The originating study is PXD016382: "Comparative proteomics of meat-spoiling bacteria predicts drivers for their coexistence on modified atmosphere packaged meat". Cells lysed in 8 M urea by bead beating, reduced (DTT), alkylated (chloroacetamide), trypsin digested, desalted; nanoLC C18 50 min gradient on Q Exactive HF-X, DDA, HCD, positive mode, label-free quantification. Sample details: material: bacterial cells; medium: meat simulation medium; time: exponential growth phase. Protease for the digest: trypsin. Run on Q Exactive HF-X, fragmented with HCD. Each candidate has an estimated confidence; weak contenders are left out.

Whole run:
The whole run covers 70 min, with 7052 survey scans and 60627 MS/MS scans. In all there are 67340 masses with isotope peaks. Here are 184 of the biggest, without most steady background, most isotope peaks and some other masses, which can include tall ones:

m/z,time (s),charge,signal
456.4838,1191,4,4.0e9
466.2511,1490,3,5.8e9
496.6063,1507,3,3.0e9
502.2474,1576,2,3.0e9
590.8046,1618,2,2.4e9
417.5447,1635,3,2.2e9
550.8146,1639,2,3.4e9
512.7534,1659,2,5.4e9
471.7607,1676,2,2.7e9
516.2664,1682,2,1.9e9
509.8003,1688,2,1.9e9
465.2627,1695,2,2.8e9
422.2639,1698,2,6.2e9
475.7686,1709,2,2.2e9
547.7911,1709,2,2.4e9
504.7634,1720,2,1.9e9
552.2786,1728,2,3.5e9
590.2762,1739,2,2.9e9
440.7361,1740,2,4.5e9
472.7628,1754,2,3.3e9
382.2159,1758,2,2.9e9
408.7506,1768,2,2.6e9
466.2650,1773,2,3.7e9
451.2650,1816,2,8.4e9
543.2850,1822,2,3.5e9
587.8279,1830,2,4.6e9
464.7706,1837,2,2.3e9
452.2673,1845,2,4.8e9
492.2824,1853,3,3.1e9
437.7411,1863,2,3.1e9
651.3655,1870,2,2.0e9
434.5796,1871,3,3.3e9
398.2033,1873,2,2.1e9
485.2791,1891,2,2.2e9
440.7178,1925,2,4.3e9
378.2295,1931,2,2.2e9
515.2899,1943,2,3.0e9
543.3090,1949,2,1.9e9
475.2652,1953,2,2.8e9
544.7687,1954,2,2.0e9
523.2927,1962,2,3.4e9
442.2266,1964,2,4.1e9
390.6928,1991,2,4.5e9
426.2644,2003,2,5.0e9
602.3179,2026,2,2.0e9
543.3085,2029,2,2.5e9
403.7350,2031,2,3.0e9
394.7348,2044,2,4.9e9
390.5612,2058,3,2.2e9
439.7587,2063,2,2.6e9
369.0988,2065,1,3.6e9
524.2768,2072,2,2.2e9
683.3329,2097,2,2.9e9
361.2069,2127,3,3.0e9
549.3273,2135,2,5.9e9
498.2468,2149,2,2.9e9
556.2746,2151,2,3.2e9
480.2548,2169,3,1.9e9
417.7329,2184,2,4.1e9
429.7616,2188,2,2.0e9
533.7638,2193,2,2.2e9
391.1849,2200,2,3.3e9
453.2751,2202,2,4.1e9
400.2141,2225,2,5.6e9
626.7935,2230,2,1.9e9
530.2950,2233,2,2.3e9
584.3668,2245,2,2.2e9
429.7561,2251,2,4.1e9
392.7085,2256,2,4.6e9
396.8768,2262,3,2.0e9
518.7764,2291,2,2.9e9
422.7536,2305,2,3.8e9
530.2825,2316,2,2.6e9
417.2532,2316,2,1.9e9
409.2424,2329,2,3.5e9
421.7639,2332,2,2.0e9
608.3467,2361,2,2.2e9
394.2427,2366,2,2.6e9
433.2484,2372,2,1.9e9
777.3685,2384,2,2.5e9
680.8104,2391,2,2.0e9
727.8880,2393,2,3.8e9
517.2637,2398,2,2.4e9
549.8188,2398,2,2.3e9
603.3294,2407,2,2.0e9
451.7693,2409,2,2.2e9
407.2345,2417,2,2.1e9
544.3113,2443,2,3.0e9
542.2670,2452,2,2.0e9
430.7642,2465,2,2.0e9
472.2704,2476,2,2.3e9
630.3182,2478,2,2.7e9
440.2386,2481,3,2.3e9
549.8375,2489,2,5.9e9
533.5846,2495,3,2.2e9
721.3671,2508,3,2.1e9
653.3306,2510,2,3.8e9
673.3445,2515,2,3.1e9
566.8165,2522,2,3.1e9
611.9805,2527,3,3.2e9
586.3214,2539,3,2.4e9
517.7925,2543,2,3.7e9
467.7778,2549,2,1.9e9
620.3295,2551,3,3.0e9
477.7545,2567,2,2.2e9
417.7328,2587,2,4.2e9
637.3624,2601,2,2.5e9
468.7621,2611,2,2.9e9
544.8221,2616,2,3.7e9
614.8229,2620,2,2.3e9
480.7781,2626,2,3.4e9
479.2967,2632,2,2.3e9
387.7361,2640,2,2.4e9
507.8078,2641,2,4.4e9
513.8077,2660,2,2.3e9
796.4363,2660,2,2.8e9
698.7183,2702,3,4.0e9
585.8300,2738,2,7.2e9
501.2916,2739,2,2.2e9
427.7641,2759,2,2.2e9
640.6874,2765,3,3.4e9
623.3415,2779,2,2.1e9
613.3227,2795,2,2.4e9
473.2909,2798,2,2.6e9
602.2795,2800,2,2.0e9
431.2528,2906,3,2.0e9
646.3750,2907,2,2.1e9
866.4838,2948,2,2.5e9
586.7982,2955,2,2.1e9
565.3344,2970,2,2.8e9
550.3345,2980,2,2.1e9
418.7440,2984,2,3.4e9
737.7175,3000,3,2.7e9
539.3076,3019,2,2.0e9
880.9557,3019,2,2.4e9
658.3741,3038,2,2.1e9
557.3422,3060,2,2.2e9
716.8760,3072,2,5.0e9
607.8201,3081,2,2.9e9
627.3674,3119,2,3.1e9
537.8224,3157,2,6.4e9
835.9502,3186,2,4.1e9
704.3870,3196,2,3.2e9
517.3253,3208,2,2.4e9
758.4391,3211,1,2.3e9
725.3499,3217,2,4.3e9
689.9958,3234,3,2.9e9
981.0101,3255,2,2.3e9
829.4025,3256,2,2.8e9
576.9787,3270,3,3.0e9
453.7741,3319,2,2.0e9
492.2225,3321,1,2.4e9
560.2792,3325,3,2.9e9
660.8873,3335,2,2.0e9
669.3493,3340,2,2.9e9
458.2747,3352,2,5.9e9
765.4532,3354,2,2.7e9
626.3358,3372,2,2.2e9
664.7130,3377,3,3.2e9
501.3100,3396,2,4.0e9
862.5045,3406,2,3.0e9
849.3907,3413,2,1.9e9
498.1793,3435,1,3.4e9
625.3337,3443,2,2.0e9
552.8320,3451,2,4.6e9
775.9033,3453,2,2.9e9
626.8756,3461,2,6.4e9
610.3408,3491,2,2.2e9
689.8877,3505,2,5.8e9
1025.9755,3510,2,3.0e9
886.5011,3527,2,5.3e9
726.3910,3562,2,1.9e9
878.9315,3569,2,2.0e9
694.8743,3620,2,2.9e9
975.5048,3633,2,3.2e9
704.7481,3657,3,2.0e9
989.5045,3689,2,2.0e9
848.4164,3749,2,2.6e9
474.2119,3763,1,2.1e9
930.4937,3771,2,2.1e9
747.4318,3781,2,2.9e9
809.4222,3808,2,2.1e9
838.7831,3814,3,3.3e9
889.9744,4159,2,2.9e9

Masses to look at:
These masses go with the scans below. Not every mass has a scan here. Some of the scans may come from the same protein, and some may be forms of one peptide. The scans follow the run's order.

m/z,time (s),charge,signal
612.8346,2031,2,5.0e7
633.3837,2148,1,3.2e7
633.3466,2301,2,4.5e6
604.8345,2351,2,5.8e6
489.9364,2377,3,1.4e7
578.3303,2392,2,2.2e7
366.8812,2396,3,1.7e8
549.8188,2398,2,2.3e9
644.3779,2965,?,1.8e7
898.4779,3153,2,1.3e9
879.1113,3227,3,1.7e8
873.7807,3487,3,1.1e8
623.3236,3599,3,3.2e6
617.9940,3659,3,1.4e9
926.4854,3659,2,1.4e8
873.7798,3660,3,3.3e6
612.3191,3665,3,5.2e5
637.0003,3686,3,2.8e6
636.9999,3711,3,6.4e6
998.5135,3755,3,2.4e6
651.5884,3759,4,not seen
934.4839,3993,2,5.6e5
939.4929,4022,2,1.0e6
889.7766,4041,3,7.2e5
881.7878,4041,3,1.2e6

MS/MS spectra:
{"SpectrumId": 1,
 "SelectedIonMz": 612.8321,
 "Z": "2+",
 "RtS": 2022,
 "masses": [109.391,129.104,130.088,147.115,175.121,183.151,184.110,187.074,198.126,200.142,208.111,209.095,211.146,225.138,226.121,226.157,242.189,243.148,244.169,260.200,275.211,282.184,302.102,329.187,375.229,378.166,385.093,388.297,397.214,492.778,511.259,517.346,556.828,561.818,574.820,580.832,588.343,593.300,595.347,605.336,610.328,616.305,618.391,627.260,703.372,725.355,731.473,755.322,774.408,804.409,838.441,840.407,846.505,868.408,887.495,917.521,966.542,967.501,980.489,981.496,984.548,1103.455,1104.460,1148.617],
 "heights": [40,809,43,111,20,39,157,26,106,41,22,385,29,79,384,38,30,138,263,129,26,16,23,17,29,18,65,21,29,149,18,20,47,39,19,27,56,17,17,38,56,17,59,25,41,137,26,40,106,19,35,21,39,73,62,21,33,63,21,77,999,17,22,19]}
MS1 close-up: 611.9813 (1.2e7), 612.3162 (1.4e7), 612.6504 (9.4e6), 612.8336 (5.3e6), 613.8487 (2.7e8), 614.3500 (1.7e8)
Best candidate: NM(ox)EHVQIIPK 90%
Protein: Pyruvate kinase (pyk, A0AB35G0F5)
Ions assigned:
m/z 129.104: y1-H2O
m/z 130.088: y1-NH3
m/z 147.115: y1
m/z 226.157: y2-H2O
m/z 244.169: y2
m/z 378.166: b6^2
m/z 580.832: prec-CH4SO^2
m/z 627.260: b5
m/z 755.322: b6
m/z 804.409: b7-CH4SO
m/z 868.408: b7
m/z 981.496: b8

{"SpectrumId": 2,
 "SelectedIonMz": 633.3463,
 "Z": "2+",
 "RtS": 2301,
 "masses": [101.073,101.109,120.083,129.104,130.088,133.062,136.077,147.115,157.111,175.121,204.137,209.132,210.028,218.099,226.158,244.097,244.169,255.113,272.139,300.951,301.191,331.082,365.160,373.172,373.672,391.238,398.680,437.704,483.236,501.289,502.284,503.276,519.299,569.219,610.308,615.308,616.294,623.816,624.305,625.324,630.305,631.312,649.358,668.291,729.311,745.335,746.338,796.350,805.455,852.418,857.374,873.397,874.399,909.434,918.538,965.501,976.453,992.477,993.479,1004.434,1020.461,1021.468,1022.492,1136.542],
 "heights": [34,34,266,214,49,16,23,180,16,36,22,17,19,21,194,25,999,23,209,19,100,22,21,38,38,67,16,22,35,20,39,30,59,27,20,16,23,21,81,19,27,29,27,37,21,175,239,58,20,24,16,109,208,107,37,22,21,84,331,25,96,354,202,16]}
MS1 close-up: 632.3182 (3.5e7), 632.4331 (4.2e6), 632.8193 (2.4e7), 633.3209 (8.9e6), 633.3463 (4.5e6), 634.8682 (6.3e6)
Relative to scan 1, this peptide measures about 41.03 Da heavier. Recurring here: that scan's y1 and y2. Moved by the same mass, divided by the ion's charge: that scan's b5 to 668.291, b6 to 796.350, b6^2 to 398.680, b7 to 909.434.
Best candidate: (cam)-NMEHVQIIPK 60% / NMEH(cam)VQIIPK 10% / another sequence or form 30%
Positional isomers that this scan does not fully resolve.
Protein: Pyruvate kinase (pyk, A0AB35G0F5), if the peptide is right
Ions assigned (top candidate):
m/z 101.073: imm Q
m/z 101.109: imm K
m/z 129.104: y1-H2O
m/z 130.088: y1-NH3
m/z 147.115: y1
m/z 226.158: y2-H2O
m/z 244.169: y2
m/z 398.680: b6^2
m/z 569.219: b4
m/z 668.291: b5
m/z 796.350: b6
m/z 909.434: b7

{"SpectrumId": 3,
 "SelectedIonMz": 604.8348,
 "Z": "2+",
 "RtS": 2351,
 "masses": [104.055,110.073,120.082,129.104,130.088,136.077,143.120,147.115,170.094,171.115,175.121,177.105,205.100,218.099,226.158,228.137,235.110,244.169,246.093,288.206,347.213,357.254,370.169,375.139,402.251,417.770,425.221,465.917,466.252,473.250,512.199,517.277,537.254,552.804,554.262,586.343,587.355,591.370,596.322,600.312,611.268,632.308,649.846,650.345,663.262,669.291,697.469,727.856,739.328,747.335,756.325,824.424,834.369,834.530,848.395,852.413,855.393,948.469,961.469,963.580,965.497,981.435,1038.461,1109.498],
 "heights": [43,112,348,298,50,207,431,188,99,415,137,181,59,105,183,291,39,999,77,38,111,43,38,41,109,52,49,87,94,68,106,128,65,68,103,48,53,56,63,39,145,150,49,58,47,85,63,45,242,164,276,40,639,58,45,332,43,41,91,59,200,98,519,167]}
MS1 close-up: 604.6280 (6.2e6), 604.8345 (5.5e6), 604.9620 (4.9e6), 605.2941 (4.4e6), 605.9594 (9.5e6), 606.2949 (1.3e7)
Compared with scan 1, this peptide measures about 15.99 Da lighter. Recurring here: scan 1's y1 and y2. Shifted by that mass, divided by the ion's charge: that scan's b5 to 611.268, b6 to 739.328, b6^2 to 370.169, b7 to 852.413, b8 to 965.497.
Best candidate: NMEHVQIIPK 99%
Protein: Pyruvate kinase (pyk, A0AB35G0F5)
Ions assigned:
m/z 104.055: imm M
m/z 110.073: imm H
m/z 129.104: y1-H2O
m/z 130.088: y1-NH3
m/z 147.115: y1
m/z 218.099: a2
m/z 226.158: y2-H2O
m/z 244.169: y2
m/z 246.093: b2
m/z 357.254: y3
m/z 370.169: b6^2
m/z 375.139: b3
m/z 417.770: y7^2
m/z 512.199: b4
m/z 596.322: prec-NH3^2
m/z 611.268: b5
m/z 697.469: y6
m/z 739.328: b6
m/z 824.424: a7
m/z 834.530: y7
m/z 852.413: b7
m/z 948.469: b8-NH3
m/z 963.580: y8
m/z 965.497: b8

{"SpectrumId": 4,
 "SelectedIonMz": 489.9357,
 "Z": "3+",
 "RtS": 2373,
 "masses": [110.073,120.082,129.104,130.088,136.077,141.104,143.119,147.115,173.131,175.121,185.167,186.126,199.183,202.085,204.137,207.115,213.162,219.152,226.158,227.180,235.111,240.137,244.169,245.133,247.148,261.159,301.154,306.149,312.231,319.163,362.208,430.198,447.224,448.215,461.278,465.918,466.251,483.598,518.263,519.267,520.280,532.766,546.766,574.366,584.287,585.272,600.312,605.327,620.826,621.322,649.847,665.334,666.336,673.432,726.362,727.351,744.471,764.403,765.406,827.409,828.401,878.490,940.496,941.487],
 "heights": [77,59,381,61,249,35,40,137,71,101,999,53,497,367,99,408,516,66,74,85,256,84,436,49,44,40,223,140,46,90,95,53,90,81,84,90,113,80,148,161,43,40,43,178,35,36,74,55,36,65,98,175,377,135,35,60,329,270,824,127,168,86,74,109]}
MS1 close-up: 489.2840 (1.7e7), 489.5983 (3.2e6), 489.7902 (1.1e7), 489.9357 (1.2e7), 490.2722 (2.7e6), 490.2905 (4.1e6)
Best candidate: no confident match

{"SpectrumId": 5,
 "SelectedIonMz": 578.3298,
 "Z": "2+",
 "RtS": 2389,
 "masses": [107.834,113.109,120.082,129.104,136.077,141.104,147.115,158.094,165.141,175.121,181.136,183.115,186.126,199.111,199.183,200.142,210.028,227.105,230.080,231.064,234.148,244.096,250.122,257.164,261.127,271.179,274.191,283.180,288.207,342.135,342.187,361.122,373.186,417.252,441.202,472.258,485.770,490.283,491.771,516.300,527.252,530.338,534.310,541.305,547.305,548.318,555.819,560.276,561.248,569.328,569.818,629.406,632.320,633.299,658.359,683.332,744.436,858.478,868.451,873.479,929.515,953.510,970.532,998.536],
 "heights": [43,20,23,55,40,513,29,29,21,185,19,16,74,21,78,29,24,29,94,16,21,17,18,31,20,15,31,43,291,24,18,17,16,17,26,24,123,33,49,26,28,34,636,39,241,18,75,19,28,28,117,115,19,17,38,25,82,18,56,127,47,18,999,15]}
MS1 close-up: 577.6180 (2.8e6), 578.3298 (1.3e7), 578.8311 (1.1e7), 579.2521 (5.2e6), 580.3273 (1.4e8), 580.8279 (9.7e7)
Best candidate: K(cam)PEDVLEIR 60% / (cam)-KPEDVLEIR 30%
Positional isomers that this scan does not fully resolve.
Protein: Pyruvate kinase (pyk, A0AB35G0F5)
Ions assigned (top candidate):
m/z 158.094: y1-NH3
m/z 175.121: y1
m/z 199.111: int(PE-CO)
m/z 227.105: int(PE)
m/z 271.179: y2-NH3
m/z 283.180: b2
m/z 288.207: y2
m/z 342.135: int(PED)
m/z 417.252: y3
m/z 441.202: int(PEDV)
m/z 485.770: y8^2
m/z 527.252: b4
m/z 530.338: y4
m/z 569.328: prec-H2O^2
m/z 569.818: prec-NH3^2
m/z 629.406: y5
m/z 683.332: int(PEDVLE)
m/z 744.436: y6
m/z 868.451: b7
m/z 873.479: y7
m/z 953.510: y8-NH3
m/z 970.532: y8

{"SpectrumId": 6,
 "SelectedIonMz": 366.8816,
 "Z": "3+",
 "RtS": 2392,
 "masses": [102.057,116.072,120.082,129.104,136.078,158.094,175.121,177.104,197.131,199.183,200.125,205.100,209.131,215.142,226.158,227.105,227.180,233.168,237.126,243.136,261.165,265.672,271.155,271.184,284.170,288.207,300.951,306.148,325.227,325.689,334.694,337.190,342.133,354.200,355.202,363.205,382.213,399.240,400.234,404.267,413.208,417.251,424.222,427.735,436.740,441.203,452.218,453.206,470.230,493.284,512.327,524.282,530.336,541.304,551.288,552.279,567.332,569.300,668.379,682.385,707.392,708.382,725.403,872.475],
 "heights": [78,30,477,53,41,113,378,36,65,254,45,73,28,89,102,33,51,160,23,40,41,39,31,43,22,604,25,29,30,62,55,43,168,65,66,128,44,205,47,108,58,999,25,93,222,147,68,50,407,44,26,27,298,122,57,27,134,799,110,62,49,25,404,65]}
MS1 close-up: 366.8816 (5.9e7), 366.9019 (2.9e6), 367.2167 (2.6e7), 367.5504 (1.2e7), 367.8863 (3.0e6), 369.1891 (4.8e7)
Best candidate: KPEDVLEIR 99%
Protein: Pyruvate kinase (pyk, A0AB35G0F5)
Ions assigned:
m/z 102.057: imm E
m/z 158.094: y1-NH3
m/z 175.121: y1
m/z 200.125: y3-H2O^2
m/z 209.131: b2-NH3
m/z 215.142: int(LE-CO)
m/z 226.158: b2
m/z 227.105: b4-NH3^2
m/z 243.136: int(LE)
m/z 265.672: y4^2
m/z 288.207: y2
m/z 337.190: b3-H2O
m/z 342.133: int(PED)
m/z 355.202: b3
m/z 399.240: y3-H2O
m/z 417.251: y3
m/z 441.203: int(PEDV)
m/z 452.218: b4-H2O
m/z 453.206: b4-NH3
m/z 470.230: b4
m/z 512.327: y4-H2O
m/z 530.336: y4
m/z 541.304: a5
m/z 551.288: b5-H2O
m/z 552.279: b5-NH3
m/z 569.300: b5
m/z 682.385: b6
Likely co-fragmented peptide: ILFGTYTKR, 3+, precursor 366.88. Ions: b2 227.180, y3 404.267, y4 567.332, y5 668.379, y6 725.403, y7 872.475

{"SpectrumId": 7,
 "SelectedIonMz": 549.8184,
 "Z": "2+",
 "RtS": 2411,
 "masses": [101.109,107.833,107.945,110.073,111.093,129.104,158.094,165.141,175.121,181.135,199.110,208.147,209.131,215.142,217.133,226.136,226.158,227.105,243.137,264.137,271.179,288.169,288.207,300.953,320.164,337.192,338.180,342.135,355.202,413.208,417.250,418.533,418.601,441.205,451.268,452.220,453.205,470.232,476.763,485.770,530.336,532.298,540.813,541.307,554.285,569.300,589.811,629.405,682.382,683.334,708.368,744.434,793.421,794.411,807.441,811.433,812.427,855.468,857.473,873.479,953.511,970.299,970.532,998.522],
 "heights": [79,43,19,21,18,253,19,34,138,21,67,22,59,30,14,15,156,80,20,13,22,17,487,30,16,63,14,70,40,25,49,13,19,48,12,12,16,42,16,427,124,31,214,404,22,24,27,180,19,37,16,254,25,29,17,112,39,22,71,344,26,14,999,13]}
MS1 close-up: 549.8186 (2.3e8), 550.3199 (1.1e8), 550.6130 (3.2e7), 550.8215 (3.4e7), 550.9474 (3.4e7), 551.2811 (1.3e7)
Same neutral mass as scan 6, at another charge and at about the same time. The peaks in common include that scan's b3, b4, b5, b6, y1, y2, y3 and y4.
Best candidate: KPEDVLEIR 99%
Protein: Pyruvate kinase (pyk, A0AB35G0F5)
Ions assigned:
m/z 101.109: a1
m/z 158.094: y1-NH3
m/z 175.121: y1
m/z 208.147: b2-H2O
m/z 209.131: b2-NH3
m/z 215.142: int(LE-CO)
m/z 226.158: b2
m/z 227.105: b4-NH3^2
m/z 243.137: int(LE)
m/z 271.179: y2-NH3
m/z 288.207: y2
m/z 337.192: b3-H2O
m/z 342.135: int(PED)
m/z 355.202: b3
m/z 417.250: y3
m/z 441.205: int(PEDV)
m/z 452.220: b4-H2O
m/z 453.205: b4-NH3
m/z 470.232: b4
m/z 476.763: y8-H2O^2
m/z 485.770: y8^2
m/z 530.336: y4
m/z 540.813: prec-H2O^2
m/z 541.307: prec-NH3^2
m/z 554.285: int(PEDVL)
m/z 569.300: b5
m/z 629.405: y5
m/z 682.382: b6
m/z 683.334: int(PEDVLE)
m/z 744.434: y6
m/z 793.421: b7-H2O
m/z 811.433: b7
m/z 855.468: y7-H2O
m/z 873.479: y7
m/z 953.511: y8-NH3
m/z 970.532: y8

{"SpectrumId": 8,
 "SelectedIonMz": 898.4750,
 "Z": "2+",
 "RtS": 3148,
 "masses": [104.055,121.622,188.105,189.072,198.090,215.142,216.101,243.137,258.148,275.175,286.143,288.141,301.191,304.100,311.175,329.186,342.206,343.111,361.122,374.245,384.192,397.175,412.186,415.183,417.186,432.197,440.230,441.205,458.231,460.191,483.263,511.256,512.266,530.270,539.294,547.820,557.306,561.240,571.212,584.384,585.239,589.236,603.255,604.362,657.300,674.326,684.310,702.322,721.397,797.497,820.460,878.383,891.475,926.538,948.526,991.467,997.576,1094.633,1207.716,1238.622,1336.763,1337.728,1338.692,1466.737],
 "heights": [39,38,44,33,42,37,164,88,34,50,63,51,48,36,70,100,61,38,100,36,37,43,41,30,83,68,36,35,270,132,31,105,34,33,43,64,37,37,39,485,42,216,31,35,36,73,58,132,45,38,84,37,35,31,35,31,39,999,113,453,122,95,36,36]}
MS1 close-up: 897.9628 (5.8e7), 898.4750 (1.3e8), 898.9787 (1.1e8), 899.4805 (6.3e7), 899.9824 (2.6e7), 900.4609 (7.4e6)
Best candidate: GDMGVEIPAENVPLVQK 99%
Protein: Pyruvate kinase (pyk, A0AB35G0F5)
Ions assigned:
m/z 104.055: imm M
m/z 189.072: int(MG)
m/z 215.142: int(EI-CO)
m/z 243.137: int(EI)
m/z 258.148: y2-NH3
m/z 275.175: y2
m/z 286.143: int(GVE)
m/z 288.141: int(MGV)
m/z 304.100: b3
m/z 311.175: int(NVP)
m/z 342.206: int(VEI)
m/z 343.111: b4-H2O
m/z 361.122: b4
m/z 374.245: y3
m/z 412.186: int(PAEN)
m/z 417.186: int(MGVE)
m/z 432.197: a5
m/z 460.191: b5
m/z 511.256: int(PAENV)
m/z 547.820: y10^2
m/z 561.240: a6
m/z 584.384: y5
m/z 589.236: b6
m/z 604.362: y11^2
m/z 674.326: a7
m/z 684.310: b7-H2O
m/z 702.322: b7
m/z 797.497: y7
m/z 926.538: y8
m/z 997.576: y9
m/z 1094.633: y10
m/z 1207.716: y11
m/z 1336.763: y12
Likely co-fragmented peptide: NTLEVPSYAMAEQITK, 2+, precursor 897.96. Ions: b2 216.101, b3 329.186, b4 458.231, y8 891.475, y11 1238.622, y13 1466.737

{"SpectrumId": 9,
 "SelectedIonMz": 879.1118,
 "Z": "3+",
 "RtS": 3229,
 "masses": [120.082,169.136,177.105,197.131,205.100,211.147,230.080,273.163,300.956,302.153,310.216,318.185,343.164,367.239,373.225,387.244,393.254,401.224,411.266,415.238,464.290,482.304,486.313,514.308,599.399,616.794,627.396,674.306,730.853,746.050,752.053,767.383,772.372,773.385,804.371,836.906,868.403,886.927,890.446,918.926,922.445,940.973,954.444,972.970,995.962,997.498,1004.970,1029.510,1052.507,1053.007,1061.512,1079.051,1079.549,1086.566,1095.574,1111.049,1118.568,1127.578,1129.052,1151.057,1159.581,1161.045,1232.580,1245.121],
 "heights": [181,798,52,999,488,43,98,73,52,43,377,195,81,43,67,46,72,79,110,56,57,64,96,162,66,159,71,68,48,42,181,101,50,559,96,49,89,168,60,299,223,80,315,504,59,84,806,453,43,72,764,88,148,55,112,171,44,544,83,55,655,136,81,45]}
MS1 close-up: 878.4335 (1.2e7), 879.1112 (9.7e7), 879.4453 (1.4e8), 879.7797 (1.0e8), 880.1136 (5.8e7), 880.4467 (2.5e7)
Best candidate: FGLPVITATQM(ox)LDSM(ox)EENPRPTR 99%
Protein: Pyruvate kinase (pyk, A0AB35G0F5)
Ions assigned:
m/z 120.082: imm F
m/z 169.136: int(PV-CO)
m/z 177.105: a2
m/z 197.131: int(PV)
m/z 205.100: b2
m/z 211.147: int(LP)
m/z 310.216: int(LPV)
m/z 318.185: b3
m/z 367.239: int(GLPV)
m/z 373.225: y3
m/z 387.244: a4
m/z 411.266: int(PVIT)
m/z 415.238: b4
m/z 482.304: int(PVITA)
m/z 486.313: a5
m/z 514.308: b5
m/z 599.399: a6
m/z 616.794: y10^2
m/z 627.396: b6
m/z 674.306: y11^2
m/z 730.853: y12^2
m/z 772.372: y13-CH4SO^2
m/z 773.385: y20^3
m/z 804.371: y13^2
m/z 868.403: y14^2
m/z 886.927: y15-CH4SO^2
m/z 918.926: y15^2
m/z 922.445: y16-CH4SO^2
m/z 954.444: y16^2
m/z 972.970: y17-CH4SO^2
m/z 995.962: y17-H2O^2
m/z 1004.970: y17^2
m/z 1029.510: y18-CH4SO^2
m/z 1052.507: y18-H2O^2
m/z 1053.007: y18-NH3^2
m/z 1061.512: y18^2
m/z 1079.051: y19-CH4SO^2
m/z 1079.549: y19-CH4SO^2+i
m/z 1111.049: y19^2
m/z 1127.578: y20-CH4SO^2
m/z 1151.057: y20-NH3^2
m/z 1159.581: y20^2
m/z 1232.580: y10

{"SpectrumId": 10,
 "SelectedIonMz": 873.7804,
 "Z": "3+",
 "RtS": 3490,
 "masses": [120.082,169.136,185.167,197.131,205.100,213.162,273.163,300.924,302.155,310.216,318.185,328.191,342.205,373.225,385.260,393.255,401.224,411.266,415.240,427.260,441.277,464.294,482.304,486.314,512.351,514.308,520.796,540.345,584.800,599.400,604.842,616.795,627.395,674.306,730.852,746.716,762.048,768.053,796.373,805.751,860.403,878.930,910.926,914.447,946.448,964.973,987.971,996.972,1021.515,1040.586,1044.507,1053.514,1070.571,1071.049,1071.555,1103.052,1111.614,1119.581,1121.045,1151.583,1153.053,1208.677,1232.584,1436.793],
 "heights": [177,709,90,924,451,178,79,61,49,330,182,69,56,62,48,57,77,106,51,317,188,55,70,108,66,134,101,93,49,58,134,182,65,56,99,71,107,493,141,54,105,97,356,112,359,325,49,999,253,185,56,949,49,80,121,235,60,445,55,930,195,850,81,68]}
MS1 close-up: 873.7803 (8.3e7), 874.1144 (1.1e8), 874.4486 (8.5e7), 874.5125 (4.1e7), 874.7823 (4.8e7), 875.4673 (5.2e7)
Against scan 9, the neutral mass is about 15.99 Da lighter. The peaks in common include scan 9's b4, b5, b6, y3, y10, y10^2, y11^2 and y12^2. Moved by the same mass, divided by the ion's charge: scan 9's y13^2 to 796.373, y14^2 to 860.403, y15^2 to 910.926, y16^2 to 946.448, y17^2 to 996.972.
Best candidate: FGLPVITATQMLDSM(ox)EENPRPTR 99%
Protein: Pyruvate kinase (pyk, A0AB35G0F5)
Ions assigned:
m/z 120.082: imm F
m/z 169.136: int(PV-CO)
m/z 185.167: int(VI-CO)
m/z 197.131: int(PV)
m/z 205.100: b2
m/z 213.162: int(VI)
m/z 310.216: int(LPV)
m/z 318.185: b3
m/z 373.225: y3
m/z 411.266: int(PVIT)
m/z 415.240: b4
m/z 482.304: int(PVITA)
m/z 486.314: a5
m/z 514.308: b5
m/z 584.800: y10-CH4SO^2
m/z 599.400: a6
m/z 616.795: y10^2
m/z 627.395: b6
m/z 674.306: y11^2
m/z 730.852: y12^2
m/z 768.053: y20^3
m/z 796.373: y13^2
m/z 805.751: y21^3
m/z 860.403: y14^2
m/z 878.930: y15-CH4SO^2
m/z 910.926: y15^2
m/z 914.447: y16-CH4SO^2
m/z 946.448: y16^2
m/z 964.973: y17-CH4SO^2
m/z 987.971: y17-H2O^2
m/z 996.972: y17^2
m/z 1021.515: y18-CH4SO^2
m/z 1044.507: y18-H2O^2
m/z 1053.514: y18^2
m/z 1071.049: y19-CH4SO^2
m/z 1071.555: y19-CH4SO^2+i
m/z 1103.052: y19^2
m/z 1119.581: y20-CH4SO^2
m/z 1151.583: y20^2
m/z 1232.584: y10

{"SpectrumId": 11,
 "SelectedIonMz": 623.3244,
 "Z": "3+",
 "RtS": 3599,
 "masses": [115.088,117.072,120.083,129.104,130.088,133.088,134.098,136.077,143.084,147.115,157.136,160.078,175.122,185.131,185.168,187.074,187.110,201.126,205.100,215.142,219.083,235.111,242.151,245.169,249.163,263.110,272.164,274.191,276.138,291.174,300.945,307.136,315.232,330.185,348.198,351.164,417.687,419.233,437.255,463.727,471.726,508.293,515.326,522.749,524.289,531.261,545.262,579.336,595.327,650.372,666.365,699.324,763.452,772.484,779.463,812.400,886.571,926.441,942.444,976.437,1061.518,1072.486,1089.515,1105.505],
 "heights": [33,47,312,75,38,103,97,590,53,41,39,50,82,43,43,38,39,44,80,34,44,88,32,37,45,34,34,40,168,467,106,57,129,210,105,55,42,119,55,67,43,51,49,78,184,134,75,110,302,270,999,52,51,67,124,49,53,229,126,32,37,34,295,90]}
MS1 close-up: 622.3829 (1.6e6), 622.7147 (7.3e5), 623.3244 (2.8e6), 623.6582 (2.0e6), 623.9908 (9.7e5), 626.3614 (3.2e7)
Best candidate: no confident match

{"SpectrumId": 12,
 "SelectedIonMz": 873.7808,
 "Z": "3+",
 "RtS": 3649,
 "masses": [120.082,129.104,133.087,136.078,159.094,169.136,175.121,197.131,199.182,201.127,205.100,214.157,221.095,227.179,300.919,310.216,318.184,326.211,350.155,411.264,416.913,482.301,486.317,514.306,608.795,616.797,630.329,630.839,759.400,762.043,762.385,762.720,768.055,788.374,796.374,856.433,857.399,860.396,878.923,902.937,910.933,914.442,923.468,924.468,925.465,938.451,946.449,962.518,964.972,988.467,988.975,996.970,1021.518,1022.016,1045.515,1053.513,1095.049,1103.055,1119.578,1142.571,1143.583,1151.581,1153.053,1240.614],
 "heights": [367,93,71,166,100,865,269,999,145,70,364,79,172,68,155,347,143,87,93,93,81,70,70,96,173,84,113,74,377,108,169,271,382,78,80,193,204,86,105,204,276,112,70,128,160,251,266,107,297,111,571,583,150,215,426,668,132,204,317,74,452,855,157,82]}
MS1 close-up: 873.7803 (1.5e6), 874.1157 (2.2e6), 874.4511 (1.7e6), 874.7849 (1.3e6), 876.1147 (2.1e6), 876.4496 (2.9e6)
Same precursor as scan 10, but 3 min later. A modification may sit on another residue here, which would move the fragments between the two sites. Recurring here: that scan's y14^2, y15^2, y16^2, y17^2, y18^2, y19^2, y20^2 and y20^3.
Best candidate: FGLPVITATQM(ox)LDSMEENPRPTR 60% / FGLPVITATQMLDSM(ox)EENPRPTR 40%
Positional isomers that this scan does not fully resolve.
Protein: Pyruvate kinase (pyk, A0AB35G0F5)
Ions assigned (top candidate):
m/z 120.082: imm F
m/z 175.121: y1
m/z 205.100: b2
m/z 310.216: int(LPV)
m/z 318.184: b3
m/z 411.264: int(PVIT)
m/z 482.301: int(PVITA)
m/z 486.317: a5
m/z 514.306: b5
m/z 608.795: y10^2
m/z 768.055: y20^3
m/z 796.374: y13^2
m/z 860.396: y14^2
m/z 878.923: y15-CH4SO^2
m/z 910.933: y15^2
m/z 914.442: y16-CH4SO^2
m/z 946.449: y16^2
m/z 964.972: y17-CH4SO^2
m/z 988.467: y17-NH3^2
m/z 996.970: y17^2
m/z 1021.518: y18-CH4SO^2
m/z 1022.016: y18-CH4SO^2+i
m/z 1053.513: y18^2
m/z 1103.055: y19^2
m/z 1119.578: y20-CH4SO^2
m/z 1142.571: y20-H2O^2
m/z 1151.581: y20^2

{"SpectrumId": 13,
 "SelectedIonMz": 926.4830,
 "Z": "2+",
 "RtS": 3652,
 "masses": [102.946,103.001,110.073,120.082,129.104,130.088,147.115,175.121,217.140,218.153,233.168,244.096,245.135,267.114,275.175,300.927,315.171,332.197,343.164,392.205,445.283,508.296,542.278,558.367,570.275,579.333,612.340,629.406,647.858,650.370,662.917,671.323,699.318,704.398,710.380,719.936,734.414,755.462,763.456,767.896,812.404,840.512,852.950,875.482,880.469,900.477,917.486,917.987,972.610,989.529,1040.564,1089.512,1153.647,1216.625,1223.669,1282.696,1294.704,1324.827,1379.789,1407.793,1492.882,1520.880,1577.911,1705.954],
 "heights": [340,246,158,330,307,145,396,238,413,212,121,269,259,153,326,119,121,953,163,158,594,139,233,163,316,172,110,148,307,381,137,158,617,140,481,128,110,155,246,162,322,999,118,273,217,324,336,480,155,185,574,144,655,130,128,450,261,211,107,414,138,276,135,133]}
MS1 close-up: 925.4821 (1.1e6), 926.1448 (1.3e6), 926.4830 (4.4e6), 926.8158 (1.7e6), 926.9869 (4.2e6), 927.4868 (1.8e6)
Best candidate: FGLDHEINYIAASFVR 99%
Protein: Pyruvate kinase (pyk, A0AB35G0F5)
Ions assigned:
m/z 110.073: imm H
m/z 120.082: imm F
m/z 175.121: y1
m/z 508.296: y4
m/z 542.278: a5
m/z 570.275: b5
m/z 579.333: y5
m/z 650.370: y6
m/z 671.323: a6
m/z 699.318: b6
m/z 710.380: y12^2
m/z 763.456: y7
m/z 767.896: y13^2
m/z 812.404: b7
m/z 852.950: y15^2
m/z 917.486: prec-H2O^2
m/z 917.987: prec-H2O^2+i
m/z 1040.564: y9
m/z 1089.512: b9
m/z 1153.647: y10
m/z 1282.696: y11

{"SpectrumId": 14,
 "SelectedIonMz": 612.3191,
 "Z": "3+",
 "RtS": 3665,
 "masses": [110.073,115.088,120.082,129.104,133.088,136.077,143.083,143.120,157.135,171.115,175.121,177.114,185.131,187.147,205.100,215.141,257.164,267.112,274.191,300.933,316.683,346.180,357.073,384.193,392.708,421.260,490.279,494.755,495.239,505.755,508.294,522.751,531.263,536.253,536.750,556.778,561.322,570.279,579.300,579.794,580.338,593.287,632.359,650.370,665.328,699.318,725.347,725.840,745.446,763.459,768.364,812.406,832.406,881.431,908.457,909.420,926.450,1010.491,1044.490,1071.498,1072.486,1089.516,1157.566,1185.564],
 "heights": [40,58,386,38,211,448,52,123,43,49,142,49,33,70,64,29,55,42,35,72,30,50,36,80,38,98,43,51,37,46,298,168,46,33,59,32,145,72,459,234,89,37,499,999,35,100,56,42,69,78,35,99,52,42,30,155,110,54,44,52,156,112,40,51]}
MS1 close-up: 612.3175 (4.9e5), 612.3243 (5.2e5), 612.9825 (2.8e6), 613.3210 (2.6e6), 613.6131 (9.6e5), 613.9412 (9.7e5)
Relative to scan 13, this peptide measures about 17.02 Da lighter. The peaks in common include that scan's b5, b6, b7, y1, y4, y6 and y7. Shifted by that mass: scan 13's b9 to 1072.486.
Best candidate: FGLDHEIN(-nh3)YIAASFVR 70% / another sequence or form 30%
Protein: Pyruvate kinase (pyk, A0AB35G0F5), if the peptide is right
Ions assigned:
m/z 110.073: imm H
m/z 115.088: int(AA-CO)
m/z 120.082: imm F
m/z 136.077: imm Y
m/z 143.083: int(AA)
m/z 143.120: int(GL-CO)
m/z 157.135: int(IA-CO)
m/z 171.115: int(GL)
m/z 175.121: y1
m/z 185.131: int(IA)
m/z 205.100: b2
m/z 257.164: y2-NH3
m/z 267.112: int(HE)
m/z 274.191: y2
m/z 316.683: y6-H2O^2
m/z 421.260: y3
m/z 490.279: y4-H2O
m/z 508.294: y4
m/z 536.750: b9^2
m/z 561.322: y5-H2O
m/z 570.279: b5
m/z 593.287: b10^2
m/z 632.359: y6-H2O
m/z 650.370: y6
m/z 699.318: b6
m/z 745.446: y7-H2O
m/z 763.459: y7
m/z 812.406: b7
m/z 881.431: a8
m/z 909.420: b8
m/z 1044.490: a9
m/z 1072.486: b9
m/z 1185.564: b10

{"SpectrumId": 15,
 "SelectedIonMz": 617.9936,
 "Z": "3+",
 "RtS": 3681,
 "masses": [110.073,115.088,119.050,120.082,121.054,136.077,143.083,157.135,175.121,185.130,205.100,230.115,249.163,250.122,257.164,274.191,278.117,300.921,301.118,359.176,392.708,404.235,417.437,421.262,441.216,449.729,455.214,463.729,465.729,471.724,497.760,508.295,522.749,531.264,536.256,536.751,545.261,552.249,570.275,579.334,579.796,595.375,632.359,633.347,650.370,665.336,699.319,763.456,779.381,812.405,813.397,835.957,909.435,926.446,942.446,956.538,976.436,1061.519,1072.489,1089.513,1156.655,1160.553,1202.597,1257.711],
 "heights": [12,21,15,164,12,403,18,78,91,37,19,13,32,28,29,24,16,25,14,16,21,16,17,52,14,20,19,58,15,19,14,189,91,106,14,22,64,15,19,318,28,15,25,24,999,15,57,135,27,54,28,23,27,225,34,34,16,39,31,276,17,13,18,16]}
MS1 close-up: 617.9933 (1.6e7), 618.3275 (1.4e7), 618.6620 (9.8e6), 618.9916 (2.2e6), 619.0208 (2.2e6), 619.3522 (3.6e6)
Same neutral mass as scan 13, in a different charge state and at about the same time. Shared peaks include that scan's b6, b7, b9, y1, y4, y5, y6 and y7.
Best candidate: FGLDHEINYIAASFVR 99%
Protein: Pyruvate kinase (pyk, A0AB35G0F5)
Ions assigned:
m/z 110.073: imm H
m/z 115.088: int(AA-CO)
m/z 120.082: imm F
m/z 136.077: imm Y
m/z 143.083: int(AA)
m/z 157.135: int(IA-CO)
m/z 175.121: y1
m/z 185.130: int(IA)
m/z 205.100: b2
m/z 230.115: int(AAS)
m/z 250.122: int(NY-CO)
m/z 257.164: y2-NH3
m/z 274.191: y2
m/z 278.117: int(NY)
m/z 404.235: y3-NH3
m/z 421.262: y3
m/z 455.214: b8-NH3^2
m/z 463.729: b8^2
m/z 508.295: y4
m/z 536.256: b9-H2O^2
m/z 536.751: b9-NH3^2
m/z 545.261: b9^2
m/z 570.275: b5
m/z 579.334: y5
m/z 632.359: y6-H2O
m/z 633.347: y6-NH3
m/z 650.370: y6
m/z 699.319: b6
m/z 763.456: y7
m/z 812.405: b7
m/z 926.446: b8
m/z 1061.519: a9
m/z 1072.489: b9-NH3
m/z 1089.513: b9
m/z 1202.597: b10

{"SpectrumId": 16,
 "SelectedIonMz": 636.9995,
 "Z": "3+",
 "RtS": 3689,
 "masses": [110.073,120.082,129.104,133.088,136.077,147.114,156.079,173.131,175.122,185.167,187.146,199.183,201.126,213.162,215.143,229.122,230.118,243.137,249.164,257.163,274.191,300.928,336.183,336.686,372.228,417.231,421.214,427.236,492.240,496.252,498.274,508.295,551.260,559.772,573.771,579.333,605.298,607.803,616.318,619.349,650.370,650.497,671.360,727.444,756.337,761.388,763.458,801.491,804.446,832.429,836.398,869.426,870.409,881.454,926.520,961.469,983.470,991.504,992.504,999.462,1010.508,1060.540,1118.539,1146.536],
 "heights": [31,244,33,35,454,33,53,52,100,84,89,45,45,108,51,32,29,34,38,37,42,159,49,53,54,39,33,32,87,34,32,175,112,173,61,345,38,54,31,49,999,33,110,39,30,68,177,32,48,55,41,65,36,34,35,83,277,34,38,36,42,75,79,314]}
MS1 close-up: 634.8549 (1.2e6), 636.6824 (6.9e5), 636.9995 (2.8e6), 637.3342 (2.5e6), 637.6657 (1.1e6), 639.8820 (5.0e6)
Best candidate: FGLDH(cam)EINYIAASFVR 50% / (cam)-FGLDHEINYIAASFVR 15% / FGLD(cam)HEINYIAASFVR 5% / another sequence or form 30%
Positional isomers that this scan does not fully resolve.
Protein: Pyruvate kinase (pyk, A0AB35G0F5), if the peptide is right
Ions assigned (top candidate):
m/z 110.073: imm H
m/z 120.082: imm F
m/z 136.077: imm Y
m/z 175.122: y1
m/z 201.126: int(LD-CO)
m/z 215.143: int(EI-CO)
m/z 229.122: int(LD)
m/z 230.118: int(AAS)
m/z 243.137: int(EI)
m/z 257.163: y2-NH3
m/z 274.191: y2
m/z 492.240: b8^2
m/z 508.295: y4
m/z 551.260: int(H(cam)EIN)
m/z 573.771: b9^2
m/z 579.333: y5
m/z 650.370: y6
m/z 756.337: b6
m/z 763.458: y7
m/z 869.426: b7
m/z 881.454: y15^2
m/z 926.520: y8
m/z 983.470: b8
m/z 1118.539: a9
m/z 1146.536: b9

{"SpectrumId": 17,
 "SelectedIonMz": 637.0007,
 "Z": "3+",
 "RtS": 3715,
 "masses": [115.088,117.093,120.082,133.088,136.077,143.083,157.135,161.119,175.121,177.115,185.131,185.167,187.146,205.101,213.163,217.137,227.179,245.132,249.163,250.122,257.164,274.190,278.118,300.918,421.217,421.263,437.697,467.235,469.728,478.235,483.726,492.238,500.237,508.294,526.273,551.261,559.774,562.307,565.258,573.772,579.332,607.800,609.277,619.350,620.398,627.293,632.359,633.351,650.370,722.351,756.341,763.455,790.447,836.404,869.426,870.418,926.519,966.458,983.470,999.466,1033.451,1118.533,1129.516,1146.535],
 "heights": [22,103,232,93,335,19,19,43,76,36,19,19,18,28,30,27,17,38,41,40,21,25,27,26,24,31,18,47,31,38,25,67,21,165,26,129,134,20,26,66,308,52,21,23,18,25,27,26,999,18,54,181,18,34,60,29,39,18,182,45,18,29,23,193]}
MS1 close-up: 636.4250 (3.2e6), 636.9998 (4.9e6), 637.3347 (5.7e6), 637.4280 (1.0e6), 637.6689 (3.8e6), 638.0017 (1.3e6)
Best candidate: FGLDH(cam)EINYIAASFVR 40% / (cam)-FGLDHEINYIAASFVR 30% / another sequence or form 30%
Positional isomers that this scan does not fully resolve.
Protein: Pyruvate kinase (pyk, A0AB35G0F5), if the peptide is right
Ions assigned (top candidate):
m/z 115.088: int(AA-CO)
m/z 120.082: imm F
m/z 136.077: imm Y
m/z 143.083: int(AA)
m/z 157.135: int(IA-CO)
m/z 175.121: y1
m/z 185.131: int(IA)
m/z 205.101: b2
m/z 250.122: int(NY-CO)
m/z 257.164: y2-NH3
m/z 274.190: y2
m/z 278.118: int(NY)
m/z 421.263: y3
m/z 483.726: b8-NH3^2
m/z 492.238: b8^2
m/z 508.294: y4
m/z 551.261: int(H(cam)EIN)
m/z 562.307: y5-NH3
m/z 565.258: b9-NH3^2
m/z 573.772: b9^2
m/z 579.332: y5
m/z 627.293: b5
m/z 632.359: y6-H2O
m/z 650.370: y6
m/z 756.341: b6
m/z 763.455: y7
m/z 869.426: b7
m/z 926.519: y8
m/z 983.470: b8
m/z 1118.533: a9
m/z 1129.516: b9-NH3
m/z 1146.535: b9

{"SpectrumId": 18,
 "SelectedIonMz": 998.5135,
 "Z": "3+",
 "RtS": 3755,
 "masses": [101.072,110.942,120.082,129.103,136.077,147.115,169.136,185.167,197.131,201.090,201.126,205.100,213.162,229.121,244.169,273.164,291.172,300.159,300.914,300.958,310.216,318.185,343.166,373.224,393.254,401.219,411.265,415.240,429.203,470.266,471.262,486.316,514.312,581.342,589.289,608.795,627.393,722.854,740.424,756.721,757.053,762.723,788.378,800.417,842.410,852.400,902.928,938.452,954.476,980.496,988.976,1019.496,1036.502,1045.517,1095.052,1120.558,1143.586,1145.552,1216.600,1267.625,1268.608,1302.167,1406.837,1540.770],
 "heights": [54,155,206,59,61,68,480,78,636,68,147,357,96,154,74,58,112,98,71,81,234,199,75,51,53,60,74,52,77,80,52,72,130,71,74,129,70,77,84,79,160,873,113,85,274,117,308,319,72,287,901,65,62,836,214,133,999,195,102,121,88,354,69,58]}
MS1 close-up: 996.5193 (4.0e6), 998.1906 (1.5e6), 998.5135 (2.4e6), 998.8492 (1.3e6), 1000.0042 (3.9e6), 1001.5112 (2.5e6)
Best candidate: M(ox)NKFGLPVITATQMLDSMEENPRPTR with an M+1 precursor 95%
Protein: Pyruvate kinase (pyk, A0AB35G0F5)
Ions assigned:
m/z 101.072: imm Q
m/z 120.082: imm F
m/z 169.136: int(PV-CO)
m/z 185.167: int(VI-CO)
m/z 197.131: int(PV)
m/z 201.126: int(LD-CO)
m/z 205.100: int(FG)
m/z 213.162: int(VI)
m/z 229.121: int(LD)
m/z 310.216: int(LPV)
m/z 318.185: int(FGL)
m/z 373.224: y3
m/z 411.265: int(PVIT)
m/z 415.240: int(FGLP)
m/z 608.795: y10^2
m/z 722.854: y12^2
m/z 740.424: y6
m/z 788.378: y13^2
m/z 852.400: y14^2
m/z 902.928: y15^2
m/z 938.452: y16^2
m/z 980.496: y8-H2O
m/z 988.976: y17^2
m/z 1036.502: y18-H2O^2
m/z 1045.517: y18^2
m/z 1095.052: y19^2
m/z 1143.586: y20^2
m/z 1216.600: y10
m/z 1302.167: y23^2

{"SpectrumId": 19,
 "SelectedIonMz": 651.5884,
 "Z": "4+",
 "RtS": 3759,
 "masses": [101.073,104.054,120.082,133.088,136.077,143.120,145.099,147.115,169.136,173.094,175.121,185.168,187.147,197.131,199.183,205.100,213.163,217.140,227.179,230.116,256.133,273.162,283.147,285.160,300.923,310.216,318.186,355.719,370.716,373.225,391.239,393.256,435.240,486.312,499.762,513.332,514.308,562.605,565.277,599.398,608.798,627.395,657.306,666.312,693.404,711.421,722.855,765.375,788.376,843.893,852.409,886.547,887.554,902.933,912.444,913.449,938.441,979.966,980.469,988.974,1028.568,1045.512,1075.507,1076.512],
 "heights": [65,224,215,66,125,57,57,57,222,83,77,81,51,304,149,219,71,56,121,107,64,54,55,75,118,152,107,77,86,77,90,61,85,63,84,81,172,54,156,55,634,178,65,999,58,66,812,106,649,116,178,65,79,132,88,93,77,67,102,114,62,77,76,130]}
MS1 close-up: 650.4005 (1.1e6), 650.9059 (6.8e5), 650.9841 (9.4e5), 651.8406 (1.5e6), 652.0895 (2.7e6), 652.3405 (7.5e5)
Relative to scan 10, this peptide measures about 15.99 Da lighter. Recurring here: scan 10's b2, b3, b5, b6 and y3. Moved by the same mass, divided by the ion's charge: that scan's y10^2 to 608.798, y11^2 to 666.312, y12^2 to 722.855, y13^2 to 788.376, y14^2 to 852.409.
Best candidate: FGLPVITATQMLDSMEENPRPTR 99%
Protein: Pyruvate kinase (pyk, A0AB35G0F5)
Ions assigned:
m/z 101.073: imm Q
m/z 104.054: imm M
m/z 120.082: imm F
m/z 145.099: int(TA-CO)
m/z 169.136: int(PV-CO)
m/z 173.094: int(TA)
m/z 175.121: y1
m/z 185.168: int(VI-CO)
m/z 197.131: int(PV)
m/z 205.100: b2
m/z 213.163: int(VI)
m/z 230.116: int(TQ)
m/z 310.216: int(LPV)
m/z 318.186: b3
m/z 370.716: y6^2
m/z 373.225: y3
m/z 435.240: y7^2
m/z 486.312: a5
m/z 499.762: y8^2
m/z 514.308: b5
m/z 565.277: y9^2
m/z 599.398: a6
m/z 608.798: y10^2
m/z 627.395: b6
m/z 657.306: y11-H2O^2
m/z 666.312: y11^2
m/z 722.855: y12^2
m/z 788.376: y13^2
m/z 843.893: y14-NH3^2
m/z 852.409: y14^2
m/z 902.933: y15^2
m/z 938.441: y16^2
m/z 979.966: y17-H2O^2
m/z 980.469: y17-NH3^2
m/z 988.974: y17^2
m/z 1045.512: y18^2

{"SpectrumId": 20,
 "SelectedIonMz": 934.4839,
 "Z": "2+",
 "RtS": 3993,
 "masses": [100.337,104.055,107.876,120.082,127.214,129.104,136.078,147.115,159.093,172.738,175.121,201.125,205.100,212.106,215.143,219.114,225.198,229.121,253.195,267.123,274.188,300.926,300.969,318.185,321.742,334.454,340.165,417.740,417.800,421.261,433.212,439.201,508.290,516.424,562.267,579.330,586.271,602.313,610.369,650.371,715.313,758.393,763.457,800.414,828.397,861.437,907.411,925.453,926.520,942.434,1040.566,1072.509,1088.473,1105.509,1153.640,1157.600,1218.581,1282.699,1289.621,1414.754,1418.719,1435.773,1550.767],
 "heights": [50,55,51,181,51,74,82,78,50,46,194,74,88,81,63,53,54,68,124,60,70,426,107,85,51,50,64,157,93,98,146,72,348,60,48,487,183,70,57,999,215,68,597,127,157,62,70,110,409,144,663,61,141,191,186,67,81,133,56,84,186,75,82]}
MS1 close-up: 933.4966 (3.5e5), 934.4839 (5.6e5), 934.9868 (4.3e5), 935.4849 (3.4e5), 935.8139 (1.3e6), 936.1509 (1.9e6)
Against scan 15, this peptide measures about 15.99 Da heavier. Recurring here: that scan's b2, y1, y2, y3, y4, y5, y6 and y7. Moved by the same mass: scan 15's b5 to 586.271, b6 to 715.313, b7 to 828.397, b8 to 942.434, b9 to 1105.509.
Best candidate: FGLDH(ox)EINYIAASFVR 90%
Protein: Pyruvate kinase (pyk, A0AB35G0F5)
Ions assigned:
m/z 120.082: imm F
m/z 136.078: imm Y
m/z 175.121: y1
m/z 201.125: int(LD-CO)
m/z 205.100: b2
m/z 229.121: int(LD)
m/z 274.188: y2
m/z 318.185: b3
m/z 421.261: y3
m/z 433.212: b4
m/z 439.201: int(GLDH(ox))
m/z 508.290: y4
m/z 579.330: y5
m/z 586.271: b5
m/z 650.371: y6
m/z 715.313: b6
m/z 763.457: y7
m/z 828.397: b7
m/z 926.520: y8
m/z 942.434: b8
m/z 1040.566: y9
m/z 1088.473: b9-NH3
m/z 1105.509: b9
m/z 1153.640: y10
m/z 1218.581: b10
m/z 1282.699: y11
m/z 1289.621: b11
m/z 1418.719: y12-NH3
m/z 1435.773: y12
m/z 1550.767: y13

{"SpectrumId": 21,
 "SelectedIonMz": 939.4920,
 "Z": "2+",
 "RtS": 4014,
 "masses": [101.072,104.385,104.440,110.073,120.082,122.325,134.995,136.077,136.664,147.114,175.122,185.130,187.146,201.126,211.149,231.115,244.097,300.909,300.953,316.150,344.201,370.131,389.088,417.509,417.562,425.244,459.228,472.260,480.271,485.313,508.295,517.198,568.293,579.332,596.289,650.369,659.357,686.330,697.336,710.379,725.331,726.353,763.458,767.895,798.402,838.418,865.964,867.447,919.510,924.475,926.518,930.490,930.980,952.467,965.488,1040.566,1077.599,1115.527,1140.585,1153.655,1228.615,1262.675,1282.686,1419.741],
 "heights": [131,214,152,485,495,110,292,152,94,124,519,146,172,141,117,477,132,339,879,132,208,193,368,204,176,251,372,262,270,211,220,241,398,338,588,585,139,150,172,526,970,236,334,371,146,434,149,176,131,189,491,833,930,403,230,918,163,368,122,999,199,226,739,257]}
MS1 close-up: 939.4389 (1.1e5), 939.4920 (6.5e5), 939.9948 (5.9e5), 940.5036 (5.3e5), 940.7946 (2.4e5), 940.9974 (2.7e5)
Against scan 15, the neutral mass is about 26.01 Da heavier. Recurring here: that scan's y1, y4, y5, y6 and y7. Shifted by that mass: scan 15's b2 to 231.115, b5 to 596.289, b6 to 725.331, b7 to 838.418, b8 to 952.467.
Best candidate: (+26)-FGLDHEINYIAASFVR 80% / another sequence or form 20%
Protein: Pyruvate kinase (pyk, A0AB35G0F5), if the peptide is right
Ions assigned:
m/z 110.073: imm H
m/z 120.082: imm F
m/z 136.077: imm Y
m/z 175.122: y1
m/z 185.130: int(IA)
m/z 231.115: b2
m/z 344.201: b3
m/z 459.228: b4
m/z 508.295: y4
m/z 568.293: a5
m/z 579.332: y5
m/z 596.289: b5
m/z 650.369: y6
m/z 697.336: a6
m/z 710.379: y12^2
m/z 725.331: b6
m/z 763.458: y7
m/z 767.895: y13^2
m/z 838.418: b7
m/z 926.518: y8
m/z 930.490: prec-H2O^2
m/z 930.980: prec-NH3^2
m/z 952.467: b8
m/z 1040.566: y9
m/z 1115.527: b9
m/z 1153.655: y10
m/z 1228.615: b10
m/z 1282.686: y11
m/z 1419.741: y12

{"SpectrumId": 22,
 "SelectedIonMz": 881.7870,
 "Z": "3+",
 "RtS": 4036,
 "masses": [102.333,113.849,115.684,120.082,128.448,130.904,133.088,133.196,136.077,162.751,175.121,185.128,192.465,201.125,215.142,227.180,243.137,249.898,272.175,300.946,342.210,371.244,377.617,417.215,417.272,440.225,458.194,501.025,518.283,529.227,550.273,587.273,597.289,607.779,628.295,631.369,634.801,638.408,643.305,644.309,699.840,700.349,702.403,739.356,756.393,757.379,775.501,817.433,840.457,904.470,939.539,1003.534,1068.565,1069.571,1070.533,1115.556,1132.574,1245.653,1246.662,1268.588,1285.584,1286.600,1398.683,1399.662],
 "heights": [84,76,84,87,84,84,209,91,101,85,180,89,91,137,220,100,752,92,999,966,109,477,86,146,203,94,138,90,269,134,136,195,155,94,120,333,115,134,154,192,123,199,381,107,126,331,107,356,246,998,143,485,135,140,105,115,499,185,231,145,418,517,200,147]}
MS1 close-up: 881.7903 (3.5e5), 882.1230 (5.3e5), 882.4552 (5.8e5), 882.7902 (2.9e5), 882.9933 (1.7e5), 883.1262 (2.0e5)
Best candidate: IESQEGIDNLDAILEVSDALM(ox)VPR 99%
Protein: Pyruvate kinase (pyk, A0AB35G0F5)
Ions assigned:
m/z 175.121: y1
m/z 185.128: int(AI)
m/z 215.142: a2
m/z 227.180: int(IL)
m/z 243.137: b2
m/z 272.175: y2
m/z 371.244: y3
m/z 440.225: b4-H2O
m/z 458.194: int(DNLD)
m/z 518.283: y4
m/z 587.273: b5
m/z 631.369: y5
m/z 638.408: y6-CH4SO
m/z 702.403: y6
m/z 739.356: b7-H2O
m/z 757.379: b7
m/z 817.433: y7
m/z 904.470: y8
m/z 939.539: y9-CH4SO
m/z 1003.534: y9
m/z 1115.556: y10-NH3
m/z 1132.574: y10
m/z 1245.653: y11
m/z 1246.662: y11+i
m/z 1268.588: b12-NH3
m/z 1285.584: b12
m/z 1398.683: b13

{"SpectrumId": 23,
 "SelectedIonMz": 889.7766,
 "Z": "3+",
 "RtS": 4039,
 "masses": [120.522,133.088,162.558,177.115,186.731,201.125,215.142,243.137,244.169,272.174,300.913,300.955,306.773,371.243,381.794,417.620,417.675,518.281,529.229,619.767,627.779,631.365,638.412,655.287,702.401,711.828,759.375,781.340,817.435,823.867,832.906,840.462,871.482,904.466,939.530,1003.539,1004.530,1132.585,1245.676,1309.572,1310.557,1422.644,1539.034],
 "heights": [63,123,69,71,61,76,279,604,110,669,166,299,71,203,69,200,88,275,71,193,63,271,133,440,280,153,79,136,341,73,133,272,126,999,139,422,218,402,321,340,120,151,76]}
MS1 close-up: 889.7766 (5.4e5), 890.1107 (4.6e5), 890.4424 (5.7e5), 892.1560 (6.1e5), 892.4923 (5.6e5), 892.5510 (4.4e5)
Relative to scan 22, this peptide measures about 23.97 Da heavier. Shared peaks include that scan's y4, y5, y6, y7, y8, y9, y10 and y11. Moved by the same mass: that scan's b7 to 781.340, b12 to 1309.572, b13 to 1422.644.
Best candidate: IESQEGIDNLDAILEVSDALM(ox)VPR with an aluminium ion in place of three protons (+23.958 Da); the site is not settled 90%
Protein: Pyruvate kinase (pyk, A0AB35G0F5)
Ions assigned:
m/z 215.142: a2
m/z 243.137: b2
m/z 272.174: y2
m/z 371.243: y3
m/z 518.281: y4
m/z 631.365: y5
m/z 702.401: y6
m/z 781.340: b7
m/z 817.435: y7
m/z 840.462: y8-CH4SO
m/z 904.466: y8
m/z 939.530: y9-CH4SO
m/z 1003.539: y9
m/z 1132.585: y10
m/z 1245.676: y11
m/z 1309.572: b12
m/z 1422.644: b13

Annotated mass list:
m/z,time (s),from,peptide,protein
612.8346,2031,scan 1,NM(ox)EHVQIIPK,pyk
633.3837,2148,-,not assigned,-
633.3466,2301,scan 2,(cam)-NMEHVQIIPK (uncertain),"pyk, if the peptide is right"
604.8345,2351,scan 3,NMEHVQIIPK,pyk
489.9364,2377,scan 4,not assigned,-
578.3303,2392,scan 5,K(cam)PEDVLEIR (site uncertain),pyk
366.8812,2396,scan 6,KPEDVLEIR,pyk
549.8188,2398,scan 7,KPEDVLEIR,pyk
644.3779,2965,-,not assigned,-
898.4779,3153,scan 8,GDMGVEIPAENVPLVQK,pyk
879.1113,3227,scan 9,FGLPVITATQM(ox)LDSM(ox)EENPRPTR,pyk
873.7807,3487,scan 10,FGLPVITATQMLDSM(ox)EENPRPTR,pyk
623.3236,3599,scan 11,not assigned,-
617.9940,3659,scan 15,FGLDHEINYIAASFVR,pyk
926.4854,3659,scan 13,FGLDHEINYIAASFVR,pyk
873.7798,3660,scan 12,FGLPVITATQM(ox)LDSMEENPRPTR (site uncertain),pyk
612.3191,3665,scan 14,FGLDHEIN(-nh3)YIAASFVR (uncertain),"pyk, if the peptide is right"
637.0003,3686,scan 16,FGLDH(cam)EINYIAASFVR (only a guess),"pyk, if the peptide is right"
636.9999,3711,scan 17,FGLDH(cam)EINYIAASFVR (only a guess),"pyk, if the peptide is right"
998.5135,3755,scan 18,M(ox)NKFGLPVITATQMLDSMEENPRPTR with an M+1 precursor,pyk
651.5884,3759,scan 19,FGLPVITATQMLDSMEENPRPTR,pyk
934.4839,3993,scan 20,FGLDH(ox)EINYIAASFVR,pyk
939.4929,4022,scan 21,(+26)-FGLDHEINYIAASFVR (uncertain),"pyk, if the peptide is right"
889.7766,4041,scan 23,IESQEGIDNLDAILEVSDALM(ox)VPR with an aluminium ion in place of three protons (+23.958 Da) (unlocalised),pyk
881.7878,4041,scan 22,IESQEGIDNLDAILEVSDALM(ox)VPR,pyk

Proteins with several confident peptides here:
- Scans 1, 3, 5, 6, 7, 8, 9, 10, 12, 13, 15, 18, 19, 20, 22 and 23: 7 peptides of Pyruvate kinase (pyk, A0AB35G0F5). These scans cover residues 181-205, 212-262 and 268-293 of its 473 residues. Scans 2, 14, 16, 17 and 21 may belong here too.